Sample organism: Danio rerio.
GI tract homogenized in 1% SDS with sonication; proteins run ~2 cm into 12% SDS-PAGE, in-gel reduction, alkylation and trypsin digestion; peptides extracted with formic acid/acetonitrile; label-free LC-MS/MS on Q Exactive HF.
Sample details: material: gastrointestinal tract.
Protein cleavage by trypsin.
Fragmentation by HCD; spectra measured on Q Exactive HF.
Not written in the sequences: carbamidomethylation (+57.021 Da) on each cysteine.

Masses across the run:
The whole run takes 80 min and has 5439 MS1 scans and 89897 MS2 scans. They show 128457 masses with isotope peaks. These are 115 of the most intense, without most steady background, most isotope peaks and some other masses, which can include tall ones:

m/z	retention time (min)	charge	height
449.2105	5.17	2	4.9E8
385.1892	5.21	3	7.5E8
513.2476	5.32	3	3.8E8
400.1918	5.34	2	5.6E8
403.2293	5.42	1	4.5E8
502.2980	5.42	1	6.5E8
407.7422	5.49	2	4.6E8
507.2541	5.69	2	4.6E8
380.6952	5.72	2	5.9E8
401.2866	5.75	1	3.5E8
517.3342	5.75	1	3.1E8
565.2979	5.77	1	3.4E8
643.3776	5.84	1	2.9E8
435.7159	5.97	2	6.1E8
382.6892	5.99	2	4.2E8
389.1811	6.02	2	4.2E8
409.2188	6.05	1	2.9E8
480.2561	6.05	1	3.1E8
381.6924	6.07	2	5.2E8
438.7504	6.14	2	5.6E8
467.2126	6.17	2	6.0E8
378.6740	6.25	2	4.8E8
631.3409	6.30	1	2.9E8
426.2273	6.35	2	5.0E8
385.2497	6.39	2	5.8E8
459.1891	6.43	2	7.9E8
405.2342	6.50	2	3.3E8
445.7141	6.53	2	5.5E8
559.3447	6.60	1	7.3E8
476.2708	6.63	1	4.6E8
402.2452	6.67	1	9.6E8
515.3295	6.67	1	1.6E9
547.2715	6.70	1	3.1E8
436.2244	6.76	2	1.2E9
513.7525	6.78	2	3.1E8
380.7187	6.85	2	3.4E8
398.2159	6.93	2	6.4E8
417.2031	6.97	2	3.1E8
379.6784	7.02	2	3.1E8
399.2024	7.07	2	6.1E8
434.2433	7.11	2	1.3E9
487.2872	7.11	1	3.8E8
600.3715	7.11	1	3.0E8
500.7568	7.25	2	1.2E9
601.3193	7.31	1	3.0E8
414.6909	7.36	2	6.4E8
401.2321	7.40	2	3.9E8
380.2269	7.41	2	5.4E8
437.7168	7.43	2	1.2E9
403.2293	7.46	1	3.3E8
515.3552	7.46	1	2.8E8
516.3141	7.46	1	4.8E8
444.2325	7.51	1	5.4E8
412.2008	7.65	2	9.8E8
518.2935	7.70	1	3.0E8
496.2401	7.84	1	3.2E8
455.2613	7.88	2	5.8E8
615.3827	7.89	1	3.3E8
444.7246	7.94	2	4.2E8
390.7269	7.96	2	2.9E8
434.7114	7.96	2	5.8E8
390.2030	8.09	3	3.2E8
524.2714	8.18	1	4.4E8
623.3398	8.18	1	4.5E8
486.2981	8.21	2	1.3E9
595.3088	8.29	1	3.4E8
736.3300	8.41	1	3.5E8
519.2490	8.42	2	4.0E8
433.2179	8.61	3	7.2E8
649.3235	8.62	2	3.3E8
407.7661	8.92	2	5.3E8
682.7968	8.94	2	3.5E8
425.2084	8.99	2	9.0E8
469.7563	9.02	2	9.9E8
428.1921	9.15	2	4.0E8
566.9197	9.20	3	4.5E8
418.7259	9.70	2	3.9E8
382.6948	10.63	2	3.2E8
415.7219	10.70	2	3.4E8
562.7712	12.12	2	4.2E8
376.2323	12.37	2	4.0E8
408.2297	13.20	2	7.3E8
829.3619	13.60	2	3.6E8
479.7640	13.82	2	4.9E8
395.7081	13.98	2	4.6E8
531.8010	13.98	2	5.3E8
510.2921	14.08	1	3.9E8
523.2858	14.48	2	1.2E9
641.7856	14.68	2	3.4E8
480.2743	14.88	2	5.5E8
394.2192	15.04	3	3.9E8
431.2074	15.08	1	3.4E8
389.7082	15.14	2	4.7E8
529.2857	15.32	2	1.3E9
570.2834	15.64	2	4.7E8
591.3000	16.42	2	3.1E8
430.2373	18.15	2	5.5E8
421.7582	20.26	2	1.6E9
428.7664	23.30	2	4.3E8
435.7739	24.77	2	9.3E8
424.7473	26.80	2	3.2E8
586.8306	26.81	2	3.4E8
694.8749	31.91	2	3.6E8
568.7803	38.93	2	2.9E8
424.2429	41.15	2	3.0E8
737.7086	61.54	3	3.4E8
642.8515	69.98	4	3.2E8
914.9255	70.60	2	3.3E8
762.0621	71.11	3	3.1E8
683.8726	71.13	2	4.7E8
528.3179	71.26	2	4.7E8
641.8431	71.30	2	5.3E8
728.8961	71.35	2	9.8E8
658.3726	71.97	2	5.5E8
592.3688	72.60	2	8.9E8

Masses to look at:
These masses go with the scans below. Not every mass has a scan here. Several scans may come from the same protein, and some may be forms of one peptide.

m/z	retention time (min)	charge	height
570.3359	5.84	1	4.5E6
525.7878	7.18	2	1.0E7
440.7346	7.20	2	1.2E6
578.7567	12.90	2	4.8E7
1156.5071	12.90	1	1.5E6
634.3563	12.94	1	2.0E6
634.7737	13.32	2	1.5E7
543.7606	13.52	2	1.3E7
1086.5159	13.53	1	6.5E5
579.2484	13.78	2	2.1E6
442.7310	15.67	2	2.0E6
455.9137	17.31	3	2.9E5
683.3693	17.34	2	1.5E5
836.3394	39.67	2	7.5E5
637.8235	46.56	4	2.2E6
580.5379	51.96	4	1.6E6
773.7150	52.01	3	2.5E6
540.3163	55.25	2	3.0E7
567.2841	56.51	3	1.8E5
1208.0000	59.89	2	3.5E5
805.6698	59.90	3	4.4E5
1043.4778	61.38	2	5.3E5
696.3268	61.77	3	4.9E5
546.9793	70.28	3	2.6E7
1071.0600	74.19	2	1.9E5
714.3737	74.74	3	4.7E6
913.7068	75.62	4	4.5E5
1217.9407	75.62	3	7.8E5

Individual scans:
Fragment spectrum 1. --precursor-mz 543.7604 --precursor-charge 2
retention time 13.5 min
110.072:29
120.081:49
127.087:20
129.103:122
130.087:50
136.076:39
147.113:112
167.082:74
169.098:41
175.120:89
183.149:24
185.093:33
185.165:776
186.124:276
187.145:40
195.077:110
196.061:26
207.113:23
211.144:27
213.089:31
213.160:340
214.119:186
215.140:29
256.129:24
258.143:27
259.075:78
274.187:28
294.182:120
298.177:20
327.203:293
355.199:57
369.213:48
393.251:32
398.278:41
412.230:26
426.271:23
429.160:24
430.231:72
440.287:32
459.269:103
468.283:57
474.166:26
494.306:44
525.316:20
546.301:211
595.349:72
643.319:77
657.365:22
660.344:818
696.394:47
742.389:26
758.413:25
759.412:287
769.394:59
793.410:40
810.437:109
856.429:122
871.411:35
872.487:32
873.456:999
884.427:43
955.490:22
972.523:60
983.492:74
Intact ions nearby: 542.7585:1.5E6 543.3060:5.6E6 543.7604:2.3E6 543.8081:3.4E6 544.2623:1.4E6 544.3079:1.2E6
Leading candidate: EM[+15.9949]NTTTVFK - 90%
Peak annotations:
120.081: Imm-F
129.103: y1-H2O+
130.087: y1-NH3+
147.113: y1+
213.089: b2-CH4SO+
259.075: b2-H2O+
294.182: y2+
298.177: y5++
393.251: y3+
474.166: b4-H2O+
595.349: y5+
696.394: y6+
793.410: y7-NH3+
810.437: y7+

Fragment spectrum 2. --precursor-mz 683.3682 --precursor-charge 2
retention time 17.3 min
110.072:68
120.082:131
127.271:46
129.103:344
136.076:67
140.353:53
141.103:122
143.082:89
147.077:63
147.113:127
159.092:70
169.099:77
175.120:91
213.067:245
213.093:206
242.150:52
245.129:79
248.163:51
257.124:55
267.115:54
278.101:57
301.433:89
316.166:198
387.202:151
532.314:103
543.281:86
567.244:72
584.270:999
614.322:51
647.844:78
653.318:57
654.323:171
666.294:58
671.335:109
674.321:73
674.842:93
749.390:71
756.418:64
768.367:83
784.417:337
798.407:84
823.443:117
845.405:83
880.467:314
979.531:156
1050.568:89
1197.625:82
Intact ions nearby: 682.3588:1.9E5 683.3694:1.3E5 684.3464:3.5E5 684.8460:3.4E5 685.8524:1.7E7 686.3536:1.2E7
Leading candidate: APFAVGPGHGVQTK - 99%
Peak annotations:
110.072: Imm-H
120.082: Imm-F
129.103: y1-H2O+
141.103: a2+
147.113: y1+
169.099: b2+
248.163: y2+
316.166: b3+
387.202: b4+
532.314: y5+
647.844: y13++
674.842: prec-NH3++
823.443: y8+
880.467: y9+
979.531: y10+
1050.568: y11+
1197.625: y12+

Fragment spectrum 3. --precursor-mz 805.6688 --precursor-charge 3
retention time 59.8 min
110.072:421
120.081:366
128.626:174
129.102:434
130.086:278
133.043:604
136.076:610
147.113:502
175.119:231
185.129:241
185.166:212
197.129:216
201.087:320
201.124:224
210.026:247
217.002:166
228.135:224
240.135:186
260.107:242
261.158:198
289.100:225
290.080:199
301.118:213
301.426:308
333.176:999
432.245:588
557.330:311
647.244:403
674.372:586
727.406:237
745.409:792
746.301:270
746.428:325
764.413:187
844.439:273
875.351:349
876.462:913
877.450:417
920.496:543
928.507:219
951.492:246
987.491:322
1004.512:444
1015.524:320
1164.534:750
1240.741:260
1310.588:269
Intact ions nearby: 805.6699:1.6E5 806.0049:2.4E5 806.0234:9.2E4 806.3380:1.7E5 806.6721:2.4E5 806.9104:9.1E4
Leading candidate: AGQQM[+15.9949]DVESCECQMAEIVGEK - 99%
Peak annotations:
129.102: y1-H2O+
130.086: y1-NH3+
133.043: Imm-C(cam)
147.113: y1+
201.087: int(AE)
260.107: int(QM)
290.080: int(CE)
333.176: y3+
432.245: y4+
647.244: b6+
674.372: y6+
727.406: y7-H2O+
745.409: y7+
746.301: b7+
875.351: b8+
876.462: y8+
987.491: y9-NH3+
1004.512: y9+
1164.534: y10+

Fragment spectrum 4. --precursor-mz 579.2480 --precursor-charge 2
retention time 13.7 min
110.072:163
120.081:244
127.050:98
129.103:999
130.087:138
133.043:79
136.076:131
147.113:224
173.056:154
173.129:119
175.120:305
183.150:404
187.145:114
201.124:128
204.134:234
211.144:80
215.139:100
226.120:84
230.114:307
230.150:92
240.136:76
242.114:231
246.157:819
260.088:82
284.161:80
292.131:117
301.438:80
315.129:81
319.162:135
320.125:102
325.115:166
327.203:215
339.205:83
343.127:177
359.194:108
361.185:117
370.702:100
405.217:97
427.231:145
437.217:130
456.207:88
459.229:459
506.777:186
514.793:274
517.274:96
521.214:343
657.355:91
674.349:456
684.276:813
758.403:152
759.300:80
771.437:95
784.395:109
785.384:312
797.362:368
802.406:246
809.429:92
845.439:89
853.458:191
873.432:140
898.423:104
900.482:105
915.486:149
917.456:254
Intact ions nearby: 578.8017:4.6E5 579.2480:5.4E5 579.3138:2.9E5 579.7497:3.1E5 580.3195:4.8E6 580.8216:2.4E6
Leading candidate: GDSTLYCN[+0.9840]AR - 99%
Peak annotations:
133.043: Imm-C(cam)
136.076: Imm-Y
173.056: b2+
175.120: y1+
246.157: y2+
260.088: b3+
343.127: b4-H2O+
361.185: y3+
456.207: b5-H2O+
521.214: y4+
684.276: y5+
797.362: y6+

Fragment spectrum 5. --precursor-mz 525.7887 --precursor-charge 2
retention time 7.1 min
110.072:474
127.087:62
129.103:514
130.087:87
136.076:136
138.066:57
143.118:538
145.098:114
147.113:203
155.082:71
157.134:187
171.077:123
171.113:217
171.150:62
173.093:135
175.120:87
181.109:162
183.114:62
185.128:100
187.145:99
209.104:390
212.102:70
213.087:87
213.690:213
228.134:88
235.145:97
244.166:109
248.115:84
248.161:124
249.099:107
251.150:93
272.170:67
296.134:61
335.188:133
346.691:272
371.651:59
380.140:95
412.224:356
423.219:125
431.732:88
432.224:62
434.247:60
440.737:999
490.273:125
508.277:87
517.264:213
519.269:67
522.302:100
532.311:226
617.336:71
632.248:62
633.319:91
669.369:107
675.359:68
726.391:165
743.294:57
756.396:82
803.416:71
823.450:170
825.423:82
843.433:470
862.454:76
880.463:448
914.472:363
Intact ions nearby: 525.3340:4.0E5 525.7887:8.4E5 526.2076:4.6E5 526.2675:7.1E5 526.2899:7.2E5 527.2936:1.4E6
Compared with scan 2, the neutral mass is about 315.16 Da lighter. The peaks in common include that scan's y1+, y2+, y5+, y8+ and y9+. Moved by the same mass, divided by the ion's charge: that scan's y13++ to 490.273 (y10++ here).
Leading candidate: AVGPGHGVQTK - 99%
Peak annotations:
110.072: Imm-H
127.087: int(GP-CO)
129.103: y1-H2O+
130.087: y1-NH3+
143.118: a2+
147.113: y1+
155.082: int(GP)
171.113: b2+
212.102: int(GPG)
228.134: b3+
248.161: y2+
335.188: y6++
412.224: y8++
431.732: y9-H2O++
432.224: y9-NH3++
440.737: y9++
490.273: y10++
519.269: b6+
532.311: y5+
669.369: y6+
675.359: b8+
726.391: y7+
803.416: b9+
823.450: y8+
862.454: y9-H2O+
880.463: y9+

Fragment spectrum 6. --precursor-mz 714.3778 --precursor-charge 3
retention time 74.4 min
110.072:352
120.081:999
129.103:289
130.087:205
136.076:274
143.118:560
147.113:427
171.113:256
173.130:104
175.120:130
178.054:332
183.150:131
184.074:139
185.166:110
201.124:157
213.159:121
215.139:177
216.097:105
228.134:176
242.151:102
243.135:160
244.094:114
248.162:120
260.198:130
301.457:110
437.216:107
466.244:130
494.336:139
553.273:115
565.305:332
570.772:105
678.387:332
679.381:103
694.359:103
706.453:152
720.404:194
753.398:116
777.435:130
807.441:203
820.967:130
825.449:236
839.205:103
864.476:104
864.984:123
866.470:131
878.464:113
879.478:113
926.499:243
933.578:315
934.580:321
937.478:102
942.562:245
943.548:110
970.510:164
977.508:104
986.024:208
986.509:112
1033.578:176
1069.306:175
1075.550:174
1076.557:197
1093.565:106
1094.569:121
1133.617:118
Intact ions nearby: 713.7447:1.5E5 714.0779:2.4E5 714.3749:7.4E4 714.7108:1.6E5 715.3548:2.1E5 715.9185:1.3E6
Leading candidate: IPALVYVSDEQTFLAFAEK - 90%
Peak annotations:
120.081: Imm-F
129.103: y1-H2O+
130.087: y1-NH3+
136.076: Imm-Y
147.113: y1+
183.150: a2+
494.336: b5+
565.305: y5+
678.387: y6+
807.441: y7-H2O+
825.449: y7+
926.499: y8+

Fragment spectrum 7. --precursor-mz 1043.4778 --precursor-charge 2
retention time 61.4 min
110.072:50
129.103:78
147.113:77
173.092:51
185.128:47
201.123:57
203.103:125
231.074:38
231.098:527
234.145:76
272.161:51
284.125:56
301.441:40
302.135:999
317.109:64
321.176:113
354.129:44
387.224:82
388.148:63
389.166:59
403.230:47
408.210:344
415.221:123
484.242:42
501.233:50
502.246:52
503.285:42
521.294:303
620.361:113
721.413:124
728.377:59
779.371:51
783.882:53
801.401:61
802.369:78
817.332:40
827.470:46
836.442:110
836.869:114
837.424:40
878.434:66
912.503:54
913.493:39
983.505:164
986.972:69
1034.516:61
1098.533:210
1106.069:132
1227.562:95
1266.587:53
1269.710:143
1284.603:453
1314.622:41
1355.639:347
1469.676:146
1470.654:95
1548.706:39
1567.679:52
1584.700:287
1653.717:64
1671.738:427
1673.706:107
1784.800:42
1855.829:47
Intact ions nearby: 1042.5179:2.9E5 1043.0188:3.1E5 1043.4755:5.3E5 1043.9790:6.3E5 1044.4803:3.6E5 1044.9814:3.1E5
Leading candidate: TEALSN[+0.9840]NAGEDFDTVLSSSK - 85% or TEALSNN[+0.9840]AGEDFDTVLSSSK - 10%
The fragments leave the site open.
Peak annotations (top candidate):
129.103: y1-H2O+
147.113: y1+
185.128: int(AL)
201.123: int(LS)
203.103: a2+
231.098: b2+
234.145: y2+
272.161: int(ALS)
284.125: b3-H2O+
302.135: b3+
317.109: int(SN[+0.9840]N)
321.176: y3+
387.224: a4+
388.148: int(SN[+0.9840]NA)
408.210: y4+
415.221: b4+
484.242: b5-H2O+
502.246: b5+
503.285: y5-H2O+
521.294: y5+
620.361: y6+
721.413: y7+
802.369: b8+
836.442: y8+
983.505: y9+
1098.533: y10+
1227.562: y11+
1266.587: y12-H2O+
1284.603: y12+
1355.639: y13+
1469.676: y14+
1567.679: y15-NH3+
1584.700: y15+
1653.717: y16-H2O+
1671.738: y16+
1784.800: y17+
1855.829: y18+

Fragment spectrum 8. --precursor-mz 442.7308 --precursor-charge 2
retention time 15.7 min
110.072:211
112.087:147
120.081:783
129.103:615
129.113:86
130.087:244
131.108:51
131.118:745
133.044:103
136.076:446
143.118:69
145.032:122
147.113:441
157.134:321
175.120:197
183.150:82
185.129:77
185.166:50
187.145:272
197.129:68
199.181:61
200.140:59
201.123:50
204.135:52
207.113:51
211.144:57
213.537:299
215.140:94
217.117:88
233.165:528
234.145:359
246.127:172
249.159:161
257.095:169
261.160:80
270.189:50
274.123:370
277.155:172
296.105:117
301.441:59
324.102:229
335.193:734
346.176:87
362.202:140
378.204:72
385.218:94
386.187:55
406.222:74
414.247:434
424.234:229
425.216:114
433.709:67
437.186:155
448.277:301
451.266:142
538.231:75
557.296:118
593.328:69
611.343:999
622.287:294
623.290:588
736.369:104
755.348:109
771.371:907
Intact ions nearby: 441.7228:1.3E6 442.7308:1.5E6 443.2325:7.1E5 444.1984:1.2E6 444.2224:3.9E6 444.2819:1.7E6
Leading candidate: LCYITSK - 99%
Peak annotations:
129.103: y1-H2O+
130.087: y1-NH3+
133.044: Imm-C(cam)
136.076: Imm-Y
147.113: y1+
217.117: y2-NH3+
234.145: y2+
246.127: a2+
274.123: b2+
335.193: y3+
378.204: int(YIT)
386.187: y6++
437.186: b3+
448.277: y4+
538.231: int(CYIT)
593.328: y5-H2O+
611.343: y5+
771.371: y6+

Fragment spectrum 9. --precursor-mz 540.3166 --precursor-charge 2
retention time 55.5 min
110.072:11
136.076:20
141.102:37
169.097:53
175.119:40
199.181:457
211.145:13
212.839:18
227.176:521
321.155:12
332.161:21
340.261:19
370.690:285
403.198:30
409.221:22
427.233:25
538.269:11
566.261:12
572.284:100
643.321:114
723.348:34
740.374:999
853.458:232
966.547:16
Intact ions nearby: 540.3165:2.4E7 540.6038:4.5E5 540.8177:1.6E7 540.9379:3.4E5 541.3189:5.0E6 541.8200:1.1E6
Leading candidate: LIIPAYAYR - 99%
Peak annotations:
136.076: Imm-Y
141.102: int(PA-CO)
169.097: int(PA)
175.119: y1+
199.181: a2+
211.145: int(IP)
227.176: b2+
321.155: y2-NH3+
332.161: int(PAY)
340.261: b3+
370.690: y6++
403.198: int(PAYA)
409.221: y3+
427.233: y7++
566.261: int(PAYAY)
572.284: y4+
643.321: y5+
723.348: y6-NH3+
740.374: y6+
853.458: y7+
966.547: y8+

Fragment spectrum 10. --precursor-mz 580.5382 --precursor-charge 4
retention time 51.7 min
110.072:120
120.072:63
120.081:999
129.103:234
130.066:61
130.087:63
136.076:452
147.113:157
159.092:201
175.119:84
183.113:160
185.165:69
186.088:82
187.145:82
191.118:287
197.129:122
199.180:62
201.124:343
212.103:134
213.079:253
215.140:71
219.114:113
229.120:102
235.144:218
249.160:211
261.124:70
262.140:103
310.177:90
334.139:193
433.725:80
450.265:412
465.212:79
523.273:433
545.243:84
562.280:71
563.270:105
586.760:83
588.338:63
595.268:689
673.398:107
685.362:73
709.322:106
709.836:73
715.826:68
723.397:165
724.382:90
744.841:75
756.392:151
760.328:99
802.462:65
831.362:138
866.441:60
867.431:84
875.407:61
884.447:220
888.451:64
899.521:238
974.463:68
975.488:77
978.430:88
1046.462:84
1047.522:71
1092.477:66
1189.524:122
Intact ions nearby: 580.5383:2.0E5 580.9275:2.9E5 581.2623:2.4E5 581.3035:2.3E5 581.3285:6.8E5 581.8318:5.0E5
Leading candidate: EVEWICGHQVLSSASLPNHR - 90%
Peak annotations:
110.072: Imm-H
159.092: Imm-W
175.119: y1+
201.124: a2+
229.120: b2+
262.140: y4++
523.273: y4+
723.397: y6+
888.451: y16++

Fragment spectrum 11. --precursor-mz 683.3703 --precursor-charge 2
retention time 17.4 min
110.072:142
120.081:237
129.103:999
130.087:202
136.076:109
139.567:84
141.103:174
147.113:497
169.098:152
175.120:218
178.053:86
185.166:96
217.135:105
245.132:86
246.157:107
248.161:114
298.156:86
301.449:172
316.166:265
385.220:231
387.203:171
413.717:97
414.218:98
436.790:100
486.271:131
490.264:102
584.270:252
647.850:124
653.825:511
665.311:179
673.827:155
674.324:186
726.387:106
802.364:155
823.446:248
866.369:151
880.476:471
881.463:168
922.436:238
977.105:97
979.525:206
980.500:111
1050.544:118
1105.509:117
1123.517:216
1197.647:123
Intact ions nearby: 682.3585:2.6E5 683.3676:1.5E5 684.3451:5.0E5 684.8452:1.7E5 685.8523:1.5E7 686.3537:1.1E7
Same precursor as scan 2 and at about the same time. Shared peaks include scan 2's b4+, y1+, y2+, y8+, y9+, y10+, y12+ and y13++.
Leading candidate: APFAVGPGHGVQTK - 99%
Peak annotations:
110.072: Imm-H
120.081: Imm-F
129.103: y1-H2O+
130.087: y1-NH3+
141.103: a2+
147.113: y1+
169.098: b2+
248.161: y2+
298.156: b3-H2O+
316.166: b3+
387.203: b4+
486.271: b5+
490.264: y10++
647.850: y13++
726.387: y7+
823.446: y8+
880.476: y9+
979.525: y10+
1197.647: y12+

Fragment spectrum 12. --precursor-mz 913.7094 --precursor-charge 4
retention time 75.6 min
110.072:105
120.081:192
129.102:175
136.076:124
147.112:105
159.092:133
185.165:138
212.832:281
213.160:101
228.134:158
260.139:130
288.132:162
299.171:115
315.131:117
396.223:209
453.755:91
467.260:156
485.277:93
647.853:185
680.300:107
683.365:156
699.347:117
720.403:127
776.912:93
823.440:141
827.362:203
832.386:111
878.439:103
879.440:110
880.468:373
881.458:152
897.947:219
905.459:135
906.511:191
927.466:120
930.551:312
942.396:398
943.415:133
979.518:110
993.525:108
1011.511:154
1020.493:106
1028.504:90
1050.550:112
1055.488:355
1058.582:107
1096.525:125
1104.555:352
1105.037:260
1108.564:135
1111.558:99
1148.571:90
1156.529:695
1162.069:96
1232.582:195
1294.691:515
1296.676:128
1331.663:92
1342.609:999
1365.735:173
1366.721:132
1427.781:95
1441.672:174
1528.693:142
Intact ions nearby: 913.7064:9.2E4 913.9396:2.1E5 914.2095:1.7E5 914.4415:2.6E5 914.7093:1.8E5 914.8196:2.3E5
Compared with scan 11, the neutral mass is about 2286.08 Da heavier. The peaks in common include scan 11's y1+, y8+, y9+, y10+ and y13++.
Leading candidate: TWSQTIDLTADVIGEQVNEWAPFAVGPGHGVQTK - 90%
Peak annotations:
110.072: Imm-H
120.081: Imm-F
129.102: y1-H2O+
147.112: y1+
159.092: Imm-W
228.134: int(AVG)
260.139: a2+
288.132: b2+
315.131: int(GEQ)
647.853: y13++
683.365: y14++
699.347: b6-H2O+
823.440: y8+
832.386: b7+
880.468: y9+
897.947: y17++
927.466: b8-H2O+
979.518: y10+
1011.511: y19++
1028.504: b9-H2O+
1050.550: y11+
1104.555: y21++
1232.582: b11+
1294.691: y13+
1331.663: b12+
1365.735: y14+

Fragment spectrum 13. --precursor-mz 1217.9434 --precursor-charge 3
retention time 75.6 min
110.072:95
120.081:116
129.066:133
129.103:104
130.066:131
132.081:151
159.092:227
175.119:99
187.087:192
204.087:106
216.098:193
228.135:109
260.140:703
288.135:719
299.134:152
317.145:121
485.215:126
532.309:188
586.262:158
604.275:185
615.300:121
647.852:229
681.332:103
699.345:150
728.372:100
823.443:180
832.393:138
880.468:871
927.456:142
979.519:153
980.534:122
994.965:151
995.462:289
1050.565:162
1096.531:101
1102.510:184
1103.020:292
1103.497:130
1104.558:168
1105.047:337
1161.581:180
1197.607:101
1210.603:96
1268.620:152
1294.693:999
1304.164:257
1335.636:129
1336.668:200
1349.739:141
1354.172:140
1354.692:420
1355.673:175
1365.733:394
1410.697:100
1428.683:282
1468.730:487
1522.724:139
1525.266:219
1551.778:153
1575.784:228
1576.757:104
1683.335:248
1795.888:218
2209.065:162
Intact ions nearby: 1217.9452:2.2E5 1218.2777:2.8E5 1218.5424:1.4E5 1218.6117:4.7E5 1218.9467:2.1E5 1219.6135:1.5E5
Same neutral mass as scan 12, in a different charge state and at about the same time. Recurring here: scan 12's y8+, y9+, y10+, y11+, y13+, y13++, y14+ and y21++.
Leading candidate: TWSQTIDLTADVIGEQVNEWAPFAVGPGHGVQTK - 90%
Peak annotations:
110.072: Imm-H
120.081: Imm-F
129.103: y1-H2O+
159.092: Imm-W
216.098: int(SQ)
228.135: int(QV)
260.140: a2+
288.135: b2+
299.134: int(SQT-H2O)
317.145: int(SQT)
485.215: b4-H2O+
532.309: y5+
586.262: b5-H2O+
604.275: b5+
647.852: y13++
699.345: b6-H2O+
823.443: y8+
832.393: b7+
880.468: y9+
927.456: b8-H2O+
979.519: y10+
1050.565: y11+
1104.558: y21++
1210.603: y23++
1294.693: y13+
1354.172: y26++
1365.733: y14+
1410.697: y27++
1551.778: y15+

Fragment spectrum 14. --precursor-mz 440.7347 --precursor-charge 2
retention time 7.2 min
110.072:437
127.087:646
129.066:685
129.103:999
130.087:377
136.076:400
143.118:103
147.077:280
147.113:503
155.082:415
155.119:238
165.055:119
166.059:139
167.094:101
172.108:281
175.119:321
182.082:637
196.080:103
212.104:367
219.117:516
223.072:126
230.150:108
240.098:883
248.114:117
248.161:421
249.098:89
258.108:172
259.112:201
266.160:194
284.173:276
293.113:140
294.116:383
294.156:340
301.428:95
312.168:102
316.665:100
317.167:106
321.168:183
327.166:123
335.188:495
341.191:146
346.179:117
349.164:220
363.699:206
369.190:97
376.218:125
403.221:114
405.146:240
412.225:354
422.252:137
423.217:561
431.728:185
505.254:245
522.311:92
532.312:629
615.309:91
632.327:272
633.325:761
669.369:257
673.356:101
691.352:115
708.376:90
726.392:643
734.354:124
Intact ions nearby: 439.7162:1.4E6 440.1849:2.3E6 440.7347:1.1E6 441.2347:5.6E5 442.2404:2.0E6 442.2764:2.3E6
Compared with scan 5, this peptide measures about 170.11 Da lighter. The two peak together, so the shorter may have broken off the longer in the ion source. Shared peaks include that scan's y1+, y2+, y5+, y6+, y6++, y7+ and y8++. Moved by the same mass: that scan's b6+ to 349.164 (b4+ here), b8+ to 505.254 (b6+ here).
Leading candidate: GPGHGVQTK - 99%
Peak annotations:
110.072: Imm-H
127.087: a2+
129.103: y1-H2O+
130.087: y1-NH3+
147.113: y1+
155.082: b2+
212.104: b3+
230.150: y2-H2O+
248.161: y2+
294.156: int(HGV)
321.168: a4+
335.188: y6++
349.164: b4+
363.699: y7++
376.218: y3+
403.221: y8-H2O++
412.225: y8++
431.728: prec-H2O++
505.254: b6+
532.312: y5+
669.369: y6+
708.376: y7-H2O+
726.392: y7+
734.354: b8+

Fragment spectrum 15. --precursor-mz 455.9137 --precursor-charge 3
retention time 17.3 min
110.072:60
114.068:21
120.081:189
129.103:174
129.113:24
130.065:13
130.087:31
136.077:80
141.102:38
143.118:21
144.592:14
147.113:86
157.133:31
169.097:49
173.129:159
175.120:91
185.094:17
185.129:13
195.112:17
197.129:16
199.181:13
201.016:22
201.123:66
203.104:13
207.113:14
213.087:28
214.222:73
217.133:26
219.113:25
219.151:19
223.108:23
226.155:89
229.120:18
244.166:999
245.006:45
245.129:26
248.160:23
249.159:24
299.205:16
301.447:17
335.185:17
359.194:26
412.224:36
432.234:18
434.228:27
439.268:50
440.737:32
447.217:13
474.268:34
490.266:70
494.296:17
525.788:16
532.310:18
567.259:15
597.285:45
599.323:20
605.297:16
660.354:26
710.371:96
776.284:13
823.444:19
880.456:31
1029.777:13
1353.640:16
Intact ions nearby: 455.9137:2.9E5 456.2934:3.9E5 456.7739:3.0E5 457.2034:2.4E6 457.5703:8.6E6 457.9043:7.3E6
The same neutral mass as scan 2, at another charge and at about the same time. Shared peaks include that scan's b2+, y1+, y2+, y5+, y8+ and y9+.
Leading candidate: APFAVGPGHGVQTK - 99%
Peak annotations:
110.072: Imm-H
120.081: Imm-F
129.103: y1-H2O+
130.087: y1-NH3+
141.102: a2+
147.113: y1+
169.097: b2+
248.160: y2+
335.185: y6++
359.194: y3-NH3+
412.224: y8++
432.234: y13+++
440.737: y9++
490.266: y10++
525.788: y11++
532.310: y5+
599.323: y12++
823.444: y8+
880.456: y9+

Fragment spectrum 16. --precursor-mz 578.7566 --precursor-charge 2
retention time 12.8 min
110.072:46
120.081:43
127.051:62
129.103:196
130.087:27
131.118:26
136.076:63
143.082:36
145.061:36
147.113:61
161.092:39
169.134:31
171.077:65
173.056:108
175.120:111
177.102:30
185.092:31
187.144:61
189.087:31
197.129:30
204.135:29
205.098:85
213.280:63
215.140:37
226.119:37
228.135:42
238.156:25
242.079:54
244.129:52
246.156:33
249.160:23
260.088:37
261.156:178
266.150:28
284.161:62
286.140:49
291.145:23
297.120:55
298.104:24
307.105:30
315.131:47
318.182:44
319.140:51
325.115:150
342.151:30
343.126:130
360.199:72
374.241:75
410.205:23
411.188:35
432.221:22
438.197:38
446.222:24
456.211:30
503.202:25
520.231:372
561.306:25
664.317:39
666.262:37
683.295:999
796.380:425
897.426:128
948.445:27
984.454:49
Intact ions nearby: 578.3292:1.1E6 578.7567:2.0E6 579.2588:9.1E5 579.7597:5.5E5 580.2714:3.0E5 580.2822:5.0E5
Compared with scan 4, the neutral mass is about 0.98 Da lighter. The peaks in common include scan 4's b2+, b3+, y1+ and y2+. Shifted by that mass: that scan's y3+ to 360.199, y4+ to 520.231, y5+ to 683.295, y6+ to 796.380.
Leading candidate: GDSTLYCNAR - 99%
Peak annotations:
136.076: Imm-Y
145.061: a2+
161.092: int(ST-CO)
171.077: int(ST-H2O)
173.056: b2+
175.120: y1+
187.144: int(TL-CO)
189.087: int(ST)
197.129: int(TL-H2O)
215.140: int(TL)
242.079: b3-H2O+
246.156: y2+
260.088: b3+
342.151: y5++
343.126: b4-H2O+
360.199: y3+
456.211: b5-H2O+
503.202: y4-NH3+
520.231: y4+
666.262: y5-NH3+
683.295: y5+
796.380: y6+
897.426: y7+
984.454: y8+

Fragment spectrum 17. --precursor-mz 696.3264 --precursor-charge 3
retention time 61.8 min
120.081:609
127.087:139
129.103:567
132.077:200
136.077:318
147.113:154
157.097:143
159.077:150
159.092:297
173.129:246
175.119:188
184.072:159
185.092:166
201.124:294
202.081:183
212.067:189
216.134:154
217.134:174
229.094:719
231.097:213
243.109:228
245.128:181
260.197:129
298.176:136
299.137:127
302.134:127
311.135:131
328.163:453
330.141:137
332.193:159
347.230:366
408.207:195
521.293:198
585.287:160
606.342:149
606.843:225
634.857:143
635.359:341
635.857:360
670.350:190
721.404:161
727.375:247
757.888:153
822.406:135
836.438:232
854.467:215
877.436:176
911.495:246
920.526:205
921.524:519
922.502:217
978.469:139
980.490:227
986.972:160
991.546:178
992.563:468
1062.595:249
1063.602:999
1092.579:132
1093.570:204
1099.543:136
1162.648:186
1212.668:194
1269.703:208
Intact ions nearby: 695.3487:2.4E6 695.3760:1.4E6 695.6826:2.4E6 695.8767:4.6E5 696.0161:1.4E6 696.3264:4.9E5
Leading candidate: TEALSNNAGEDFDTVLSSSK isolated at M+2 - 85% or something unlisted - 15%
Peak annotations:
120.081: Imm-F
129.103: y1-H2O+
147.113: y1+
216.134: y2-H2O+
231.097: b2+
302.134: b3+
408.207: y4+
521.293: y5+
721.404: y7+
836.438: y8+

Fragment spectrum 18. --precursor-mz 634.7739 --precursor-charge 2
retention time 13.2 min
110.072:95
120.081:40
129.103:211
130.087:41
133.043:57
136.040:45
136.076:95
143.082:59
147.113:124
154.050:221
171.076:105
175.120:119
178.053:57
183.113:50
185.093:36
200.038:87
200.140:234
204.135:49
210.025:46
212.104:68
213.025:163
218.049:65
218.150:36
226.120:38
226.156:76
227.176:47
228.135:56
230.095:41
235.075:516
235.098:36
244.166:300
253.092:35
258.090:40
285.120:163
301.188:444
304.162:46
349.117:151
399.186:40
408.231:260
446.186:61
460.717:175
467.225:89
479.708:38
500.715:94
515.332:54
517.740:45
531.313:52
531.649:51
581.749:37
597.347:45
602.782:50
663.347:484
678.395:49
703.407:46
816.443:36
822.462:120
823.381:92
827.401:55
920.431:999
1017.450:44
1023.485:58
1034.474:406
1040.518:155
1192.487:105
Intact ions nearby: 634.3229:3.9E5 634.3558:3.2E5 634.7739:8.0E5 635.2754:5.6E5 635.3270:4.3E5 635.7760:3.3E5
Leading candidate: SM[+15.9949]NPCPVYER - 99%
Peak annotations:
133.043: Imm-C(cam)
136.076: Imm-Y
171.076: b2-CH4SO+
175.120: y1+
212.104: int(NP)
230.095: int(PC-CO)
235.075: b2+
258.090: int(PC)
285.120: b3-CH4SO+
304.162: y2+
349.117: b3+
460.717: y7++
467.225: y3+
517.740: y8++
663.347: y5+
823.381: y6+
920.431: y7+
1017.450: y8-NH3+
1034.474: y8+

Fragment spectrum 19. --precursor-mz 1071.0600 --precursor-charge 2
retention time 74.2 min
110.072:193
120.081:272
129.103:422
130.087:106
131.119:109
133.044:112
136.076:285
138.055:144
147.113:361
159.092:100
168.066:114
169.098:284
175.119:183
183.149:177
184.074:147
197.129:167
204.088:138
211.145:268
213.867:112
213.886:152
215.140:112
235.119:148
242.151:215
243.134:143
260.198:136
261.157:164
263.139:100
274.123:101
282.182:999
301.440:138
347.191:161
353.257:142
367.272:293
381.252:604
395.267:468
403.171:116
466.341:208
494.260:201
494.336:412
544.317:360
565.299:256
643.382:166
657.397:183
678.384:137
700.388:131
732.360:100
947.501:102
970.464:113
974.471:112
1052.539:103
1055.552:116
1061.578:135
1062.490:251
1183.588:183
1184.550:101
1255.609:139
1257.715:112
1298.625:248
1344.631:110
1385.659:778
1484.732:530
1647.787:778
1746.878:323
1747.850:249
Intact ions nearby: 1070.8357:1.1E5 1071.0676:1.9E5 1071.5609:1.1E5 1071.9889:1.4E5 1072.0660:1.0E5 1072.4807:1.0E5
The same neutral mass as scan 6, at another charge and at about the same time. Recurring here: that scan's b5+, y1+, y5+ and y6+.
Leading candidate: IPALVYVSDEQTFLAFAEK - 99%
Peak annotations:
120.081: Imm-F
129.103: y1-H2O+
130.087: y1-NH3+
136.076: Imm-Y
147.113: y1+
169.098: int(PA)
183.149: a2+
211.145: b2+
263.139: int(VY)
282.182: b3+
347.191: y3+
367.272: a4+
381.252: int(PALV)
395.267: b4+
466.341: a5+
494.260: y4+
494.336: b5+
544.317: int(PALVY)
565.299: y5+
643.382: int(PALVYV)
657.397: b6+
678.384: y6+
1183.588: y10+
1298.625: y11+
1385.659: y12+
1484.732: y13+
1647.787: y14+
1746.878: y15+

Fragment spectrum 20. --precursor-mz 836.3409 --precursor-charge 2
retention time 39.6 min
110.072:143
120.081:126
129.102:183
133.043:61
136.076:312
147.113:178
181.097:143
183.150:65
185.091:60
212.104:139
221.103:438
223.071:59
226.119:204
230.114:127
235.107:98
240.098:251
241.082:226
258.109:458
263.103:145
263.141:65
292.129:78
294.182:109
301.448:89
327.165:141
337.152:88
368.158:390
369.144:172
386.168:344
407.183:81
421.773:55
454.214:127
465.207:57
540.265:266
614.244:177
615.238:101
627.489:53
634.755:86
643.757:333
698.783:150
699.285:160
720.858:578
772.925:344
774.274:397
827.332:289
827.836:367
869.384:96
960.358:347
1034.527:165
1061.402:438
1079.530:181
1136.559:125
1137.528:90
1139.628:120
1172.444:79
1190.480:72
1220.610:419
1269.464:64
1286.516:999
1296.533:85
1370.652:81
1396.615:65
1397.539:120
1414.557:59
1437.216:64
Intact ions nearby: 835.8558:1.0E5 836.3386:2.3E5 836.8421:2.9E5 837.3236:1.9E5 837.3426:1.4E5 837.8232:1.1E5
Leading candidate: QEQPQTWCCCFK - 99%
Peak annotations:
120.081: Imm-F
129.102: y1-H2O+
133.043: Imm-C(cam)
147.113: y1+
226.119: int(QP)
230.114: a2+
240.098: b2-H2O+
241.082: b2-NH3+
258.109: b2+
294.182: y2+
327.165: int(PQT)
368.158: b3-H2O+
369.144: b3-NH3+
386.168: b3+
454.214: y3+
465.207: b4-H2O+
614.244: y4+
634.755: y9-H2O++
643.757: y9++
698.783: y10-H2O++
699.285: y10-H2O++ isotope
774.274: y5+
827.332: prec-H2O++
827.836: prec-H2O++ isotope
960.358: y6+
1061.402: y7+
1172.444: y8-NH3+
1286.516: y9+
1397.539: y10-NH3+

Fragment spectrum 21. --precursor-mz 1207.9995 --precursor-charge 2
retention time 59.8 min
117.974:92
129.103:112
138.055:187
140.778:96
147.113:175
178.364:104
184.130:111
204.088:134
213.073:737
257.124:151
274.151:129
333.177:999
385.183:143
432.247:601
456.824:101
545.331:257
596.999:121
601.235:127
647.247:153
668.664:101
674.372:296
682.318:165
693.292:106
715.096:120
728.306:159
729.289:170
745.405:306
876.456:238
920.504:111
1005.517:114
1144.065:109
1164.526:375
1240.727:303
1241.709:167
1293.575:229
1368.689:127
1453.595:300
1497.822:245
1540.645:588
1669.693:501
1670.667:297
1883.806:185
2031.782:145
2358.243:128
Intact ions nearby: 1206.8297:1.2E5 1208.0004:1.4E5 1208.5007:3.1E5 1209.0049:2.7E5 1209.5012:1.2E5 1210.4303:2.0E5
Same neutral mass as scan 3, at another charge and at about the same time. The peaks in common include that scan's b6+, y1+, y3+, y4+, y6+, y7+, y8+ and y10+.
Leading candidate: AGQQM[+15.9949]DVESCECQMAEIVGEK - 99%
Peak annotations:
129.103: y1-H2O+
147.113: y1+
257.124: b3+
333.177: y3+
385.183: b4+
432.247: y4+
545.331: y5+
647.247: b6+
674.372: y6+
682.318: b7-CH4SO+
728.306: b7-H2O+
729.289: b7-NH3+
745.405: y7+
876.456: y8+
1164.526: y10+
1293.575: y11+
1453.595: y12+
1540.645: y13+
1669.693: y14+
1883.806: y16+

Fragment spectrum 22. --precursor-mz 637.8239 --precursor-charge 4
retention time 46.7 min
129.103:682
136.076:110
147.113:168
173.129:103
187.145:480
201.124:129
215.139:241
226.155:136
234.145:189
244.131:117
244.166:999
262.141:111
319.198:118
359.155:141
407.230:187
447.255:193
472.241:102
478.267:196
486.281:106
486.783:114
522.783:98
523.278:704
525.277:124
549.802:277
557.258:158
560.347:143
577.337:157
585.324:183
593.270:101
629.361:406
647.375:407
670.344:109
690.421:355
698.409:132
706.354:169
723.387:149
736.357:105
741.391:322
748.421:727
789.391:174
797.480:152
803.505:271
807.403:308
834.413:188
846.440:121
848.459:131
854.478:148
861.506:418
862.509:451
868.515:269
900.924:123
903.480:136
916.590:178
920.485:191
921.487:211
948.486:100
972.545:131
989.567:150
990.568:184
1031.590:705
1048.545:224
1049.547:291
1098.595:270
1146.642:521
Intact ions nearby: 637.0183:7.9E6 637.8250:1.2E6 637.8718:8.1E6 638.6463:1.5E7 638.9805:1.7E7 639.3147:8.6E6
Against scan 10, the neutral mass is about 229.14 Da heavier. Recurring here: that scan's y4+, y4++ and y6+.
Leading candidate: TKEVEWICGHQVLSSASLPNHR - 60% or something unlisted - 40%
Peak annotations:
262.141: y4++
523.278: y4+
706.354: y6-NH3+
723.387: y6+
834.413: b14++
Another precursor seems to contribute: TLPHAGETLQLTSIQTAK/3 at m/z 637.02, with y1+ 147.113, b2+ 215.139, y3+ 319.198, y4+ 447.255, y6+ 647.375, y7+ 748.421, b8+ 807.403, y8+ 861.506, b9+ 920.485, y9+ 989.567, b10+ 1048.545

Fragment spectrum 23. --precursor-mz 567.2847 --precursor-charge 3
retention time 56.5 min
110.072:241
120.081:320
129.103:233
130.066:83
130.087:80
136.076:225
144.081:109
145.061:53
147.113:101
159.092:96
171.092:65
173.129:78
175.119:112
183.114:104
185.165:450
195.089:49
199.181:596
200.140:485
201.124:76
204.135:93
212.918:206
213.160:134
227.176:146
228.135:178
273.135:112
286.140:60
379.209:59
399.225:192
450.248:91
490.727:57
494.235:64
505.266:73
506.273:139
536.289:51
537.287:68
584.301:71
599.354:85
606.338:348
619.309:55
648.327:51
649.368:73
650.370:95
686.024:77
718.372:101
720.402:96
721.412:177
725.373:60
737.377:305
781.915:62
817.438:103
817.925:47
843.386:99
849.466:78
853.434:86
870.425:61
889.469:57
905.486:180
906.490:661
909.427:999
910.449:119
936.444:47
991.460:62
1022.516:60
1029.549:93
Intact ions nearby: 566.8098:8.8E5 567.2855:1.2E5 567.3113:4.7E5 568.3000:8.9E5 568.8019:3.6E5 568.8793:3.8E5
Leading candidate: NWATFAVGPGHGVQMK - 90%
Peak annotations:
110.072: Imm-H
120.081: Imm-F
129.103: y1-H2O+
130.087: y1-NH3+
147.113: y1+
159.092: Imm-W
273.135: a2+
505.266: y10++
853.434: y8+
910.449: y9+

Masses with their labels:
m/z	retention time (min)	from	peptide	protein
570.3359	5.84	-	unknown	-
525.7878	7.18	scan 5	AVGPGHGVQTK	neu3.3
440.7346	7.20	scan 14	GPGHGVQTK	neu3.3
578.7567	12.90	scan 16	GDSTLYCNAR	neu3.3
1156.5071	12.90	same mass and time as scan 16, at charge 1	GDSTLYCNAR	neu3.3
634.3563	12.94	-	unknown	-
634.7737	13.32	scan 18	SM[+15.9949]NPCPVYER	neu3.3
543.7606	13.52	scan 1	EM[+15.9949]NTTTVFK	neu3.3
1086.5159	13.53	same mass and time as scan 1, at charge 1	EM[+15.9949]NTTTVFK	neu3.3
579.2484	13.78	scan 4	GDSTLYCN[+0.9840]AR	neu3.3
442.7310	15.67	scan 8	LCYITSK	a variant or close relative of neu3.3
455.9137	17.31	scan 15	APFAVGPGHGVQTK	neu3.3
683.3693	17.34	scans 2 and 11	APFAVGPGHGVQTK	neu3.3
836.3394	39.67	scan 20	QEQPQTWCCCFK	neu3.3
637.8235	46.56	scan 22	TKEVEWICGHQVLSSASLPNHR (uncertain)	neu3.3, if the peptide is right
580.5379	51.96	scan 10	EVEWICGHQVLSSASLPNHR	neu3.3
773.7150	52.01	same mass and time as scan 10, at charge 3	EVEWICGHQVLSSASLPNHR	neu3.3
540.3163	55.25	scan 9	LIIPAYAYR	neu3.3
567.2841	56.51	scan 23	NWATFAVGPGHGVQMK	a variant or close relative of neu3.3
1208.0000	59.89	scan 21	AGQQM[+15.9949]DVESCECQMAEIVGEK	neu3.3
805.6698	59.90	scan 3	AGQQM[+15.9949]DVESCECQMAEIVGEK	neu3.3
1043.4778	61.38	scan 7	TEALSN[+0.9840]NAGEDFDTVLSSSK (site uncertain)	neu3.3
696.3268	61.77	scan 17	TEALSNNAGEDFDTVLSSSK isolated at M+2	neu3.3
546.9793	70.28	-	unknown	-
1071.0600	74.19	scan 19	IPALVYVSDEQTFLAFAEK	neu3.3
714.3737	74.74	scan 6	IPALVYVSDEQTFLAFAEK	neu3.3
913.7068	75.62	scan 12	TWSQTIDLTADVIGEQVNEWAPFAVGPGHGVQTK	neu3.3
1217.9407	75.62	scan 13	TWSQTIDLTADVIGEQVNEWAPFAVGPGHGVQTK	neu3.3

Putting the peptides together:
- Scans 1, 2, 3, 4, 5, 6, 7, 8, 9, 10, 11, 12, 13, 14, 15, 16, 17, 18, 19, 20, 21 and 23: 15 peptides of Sialidase 3 (Membrane sialidase), tandem duplicate 3 isoform X1 (neu3.3, A0AC58I963) or of its close relatives. Scan 22 may belong here too.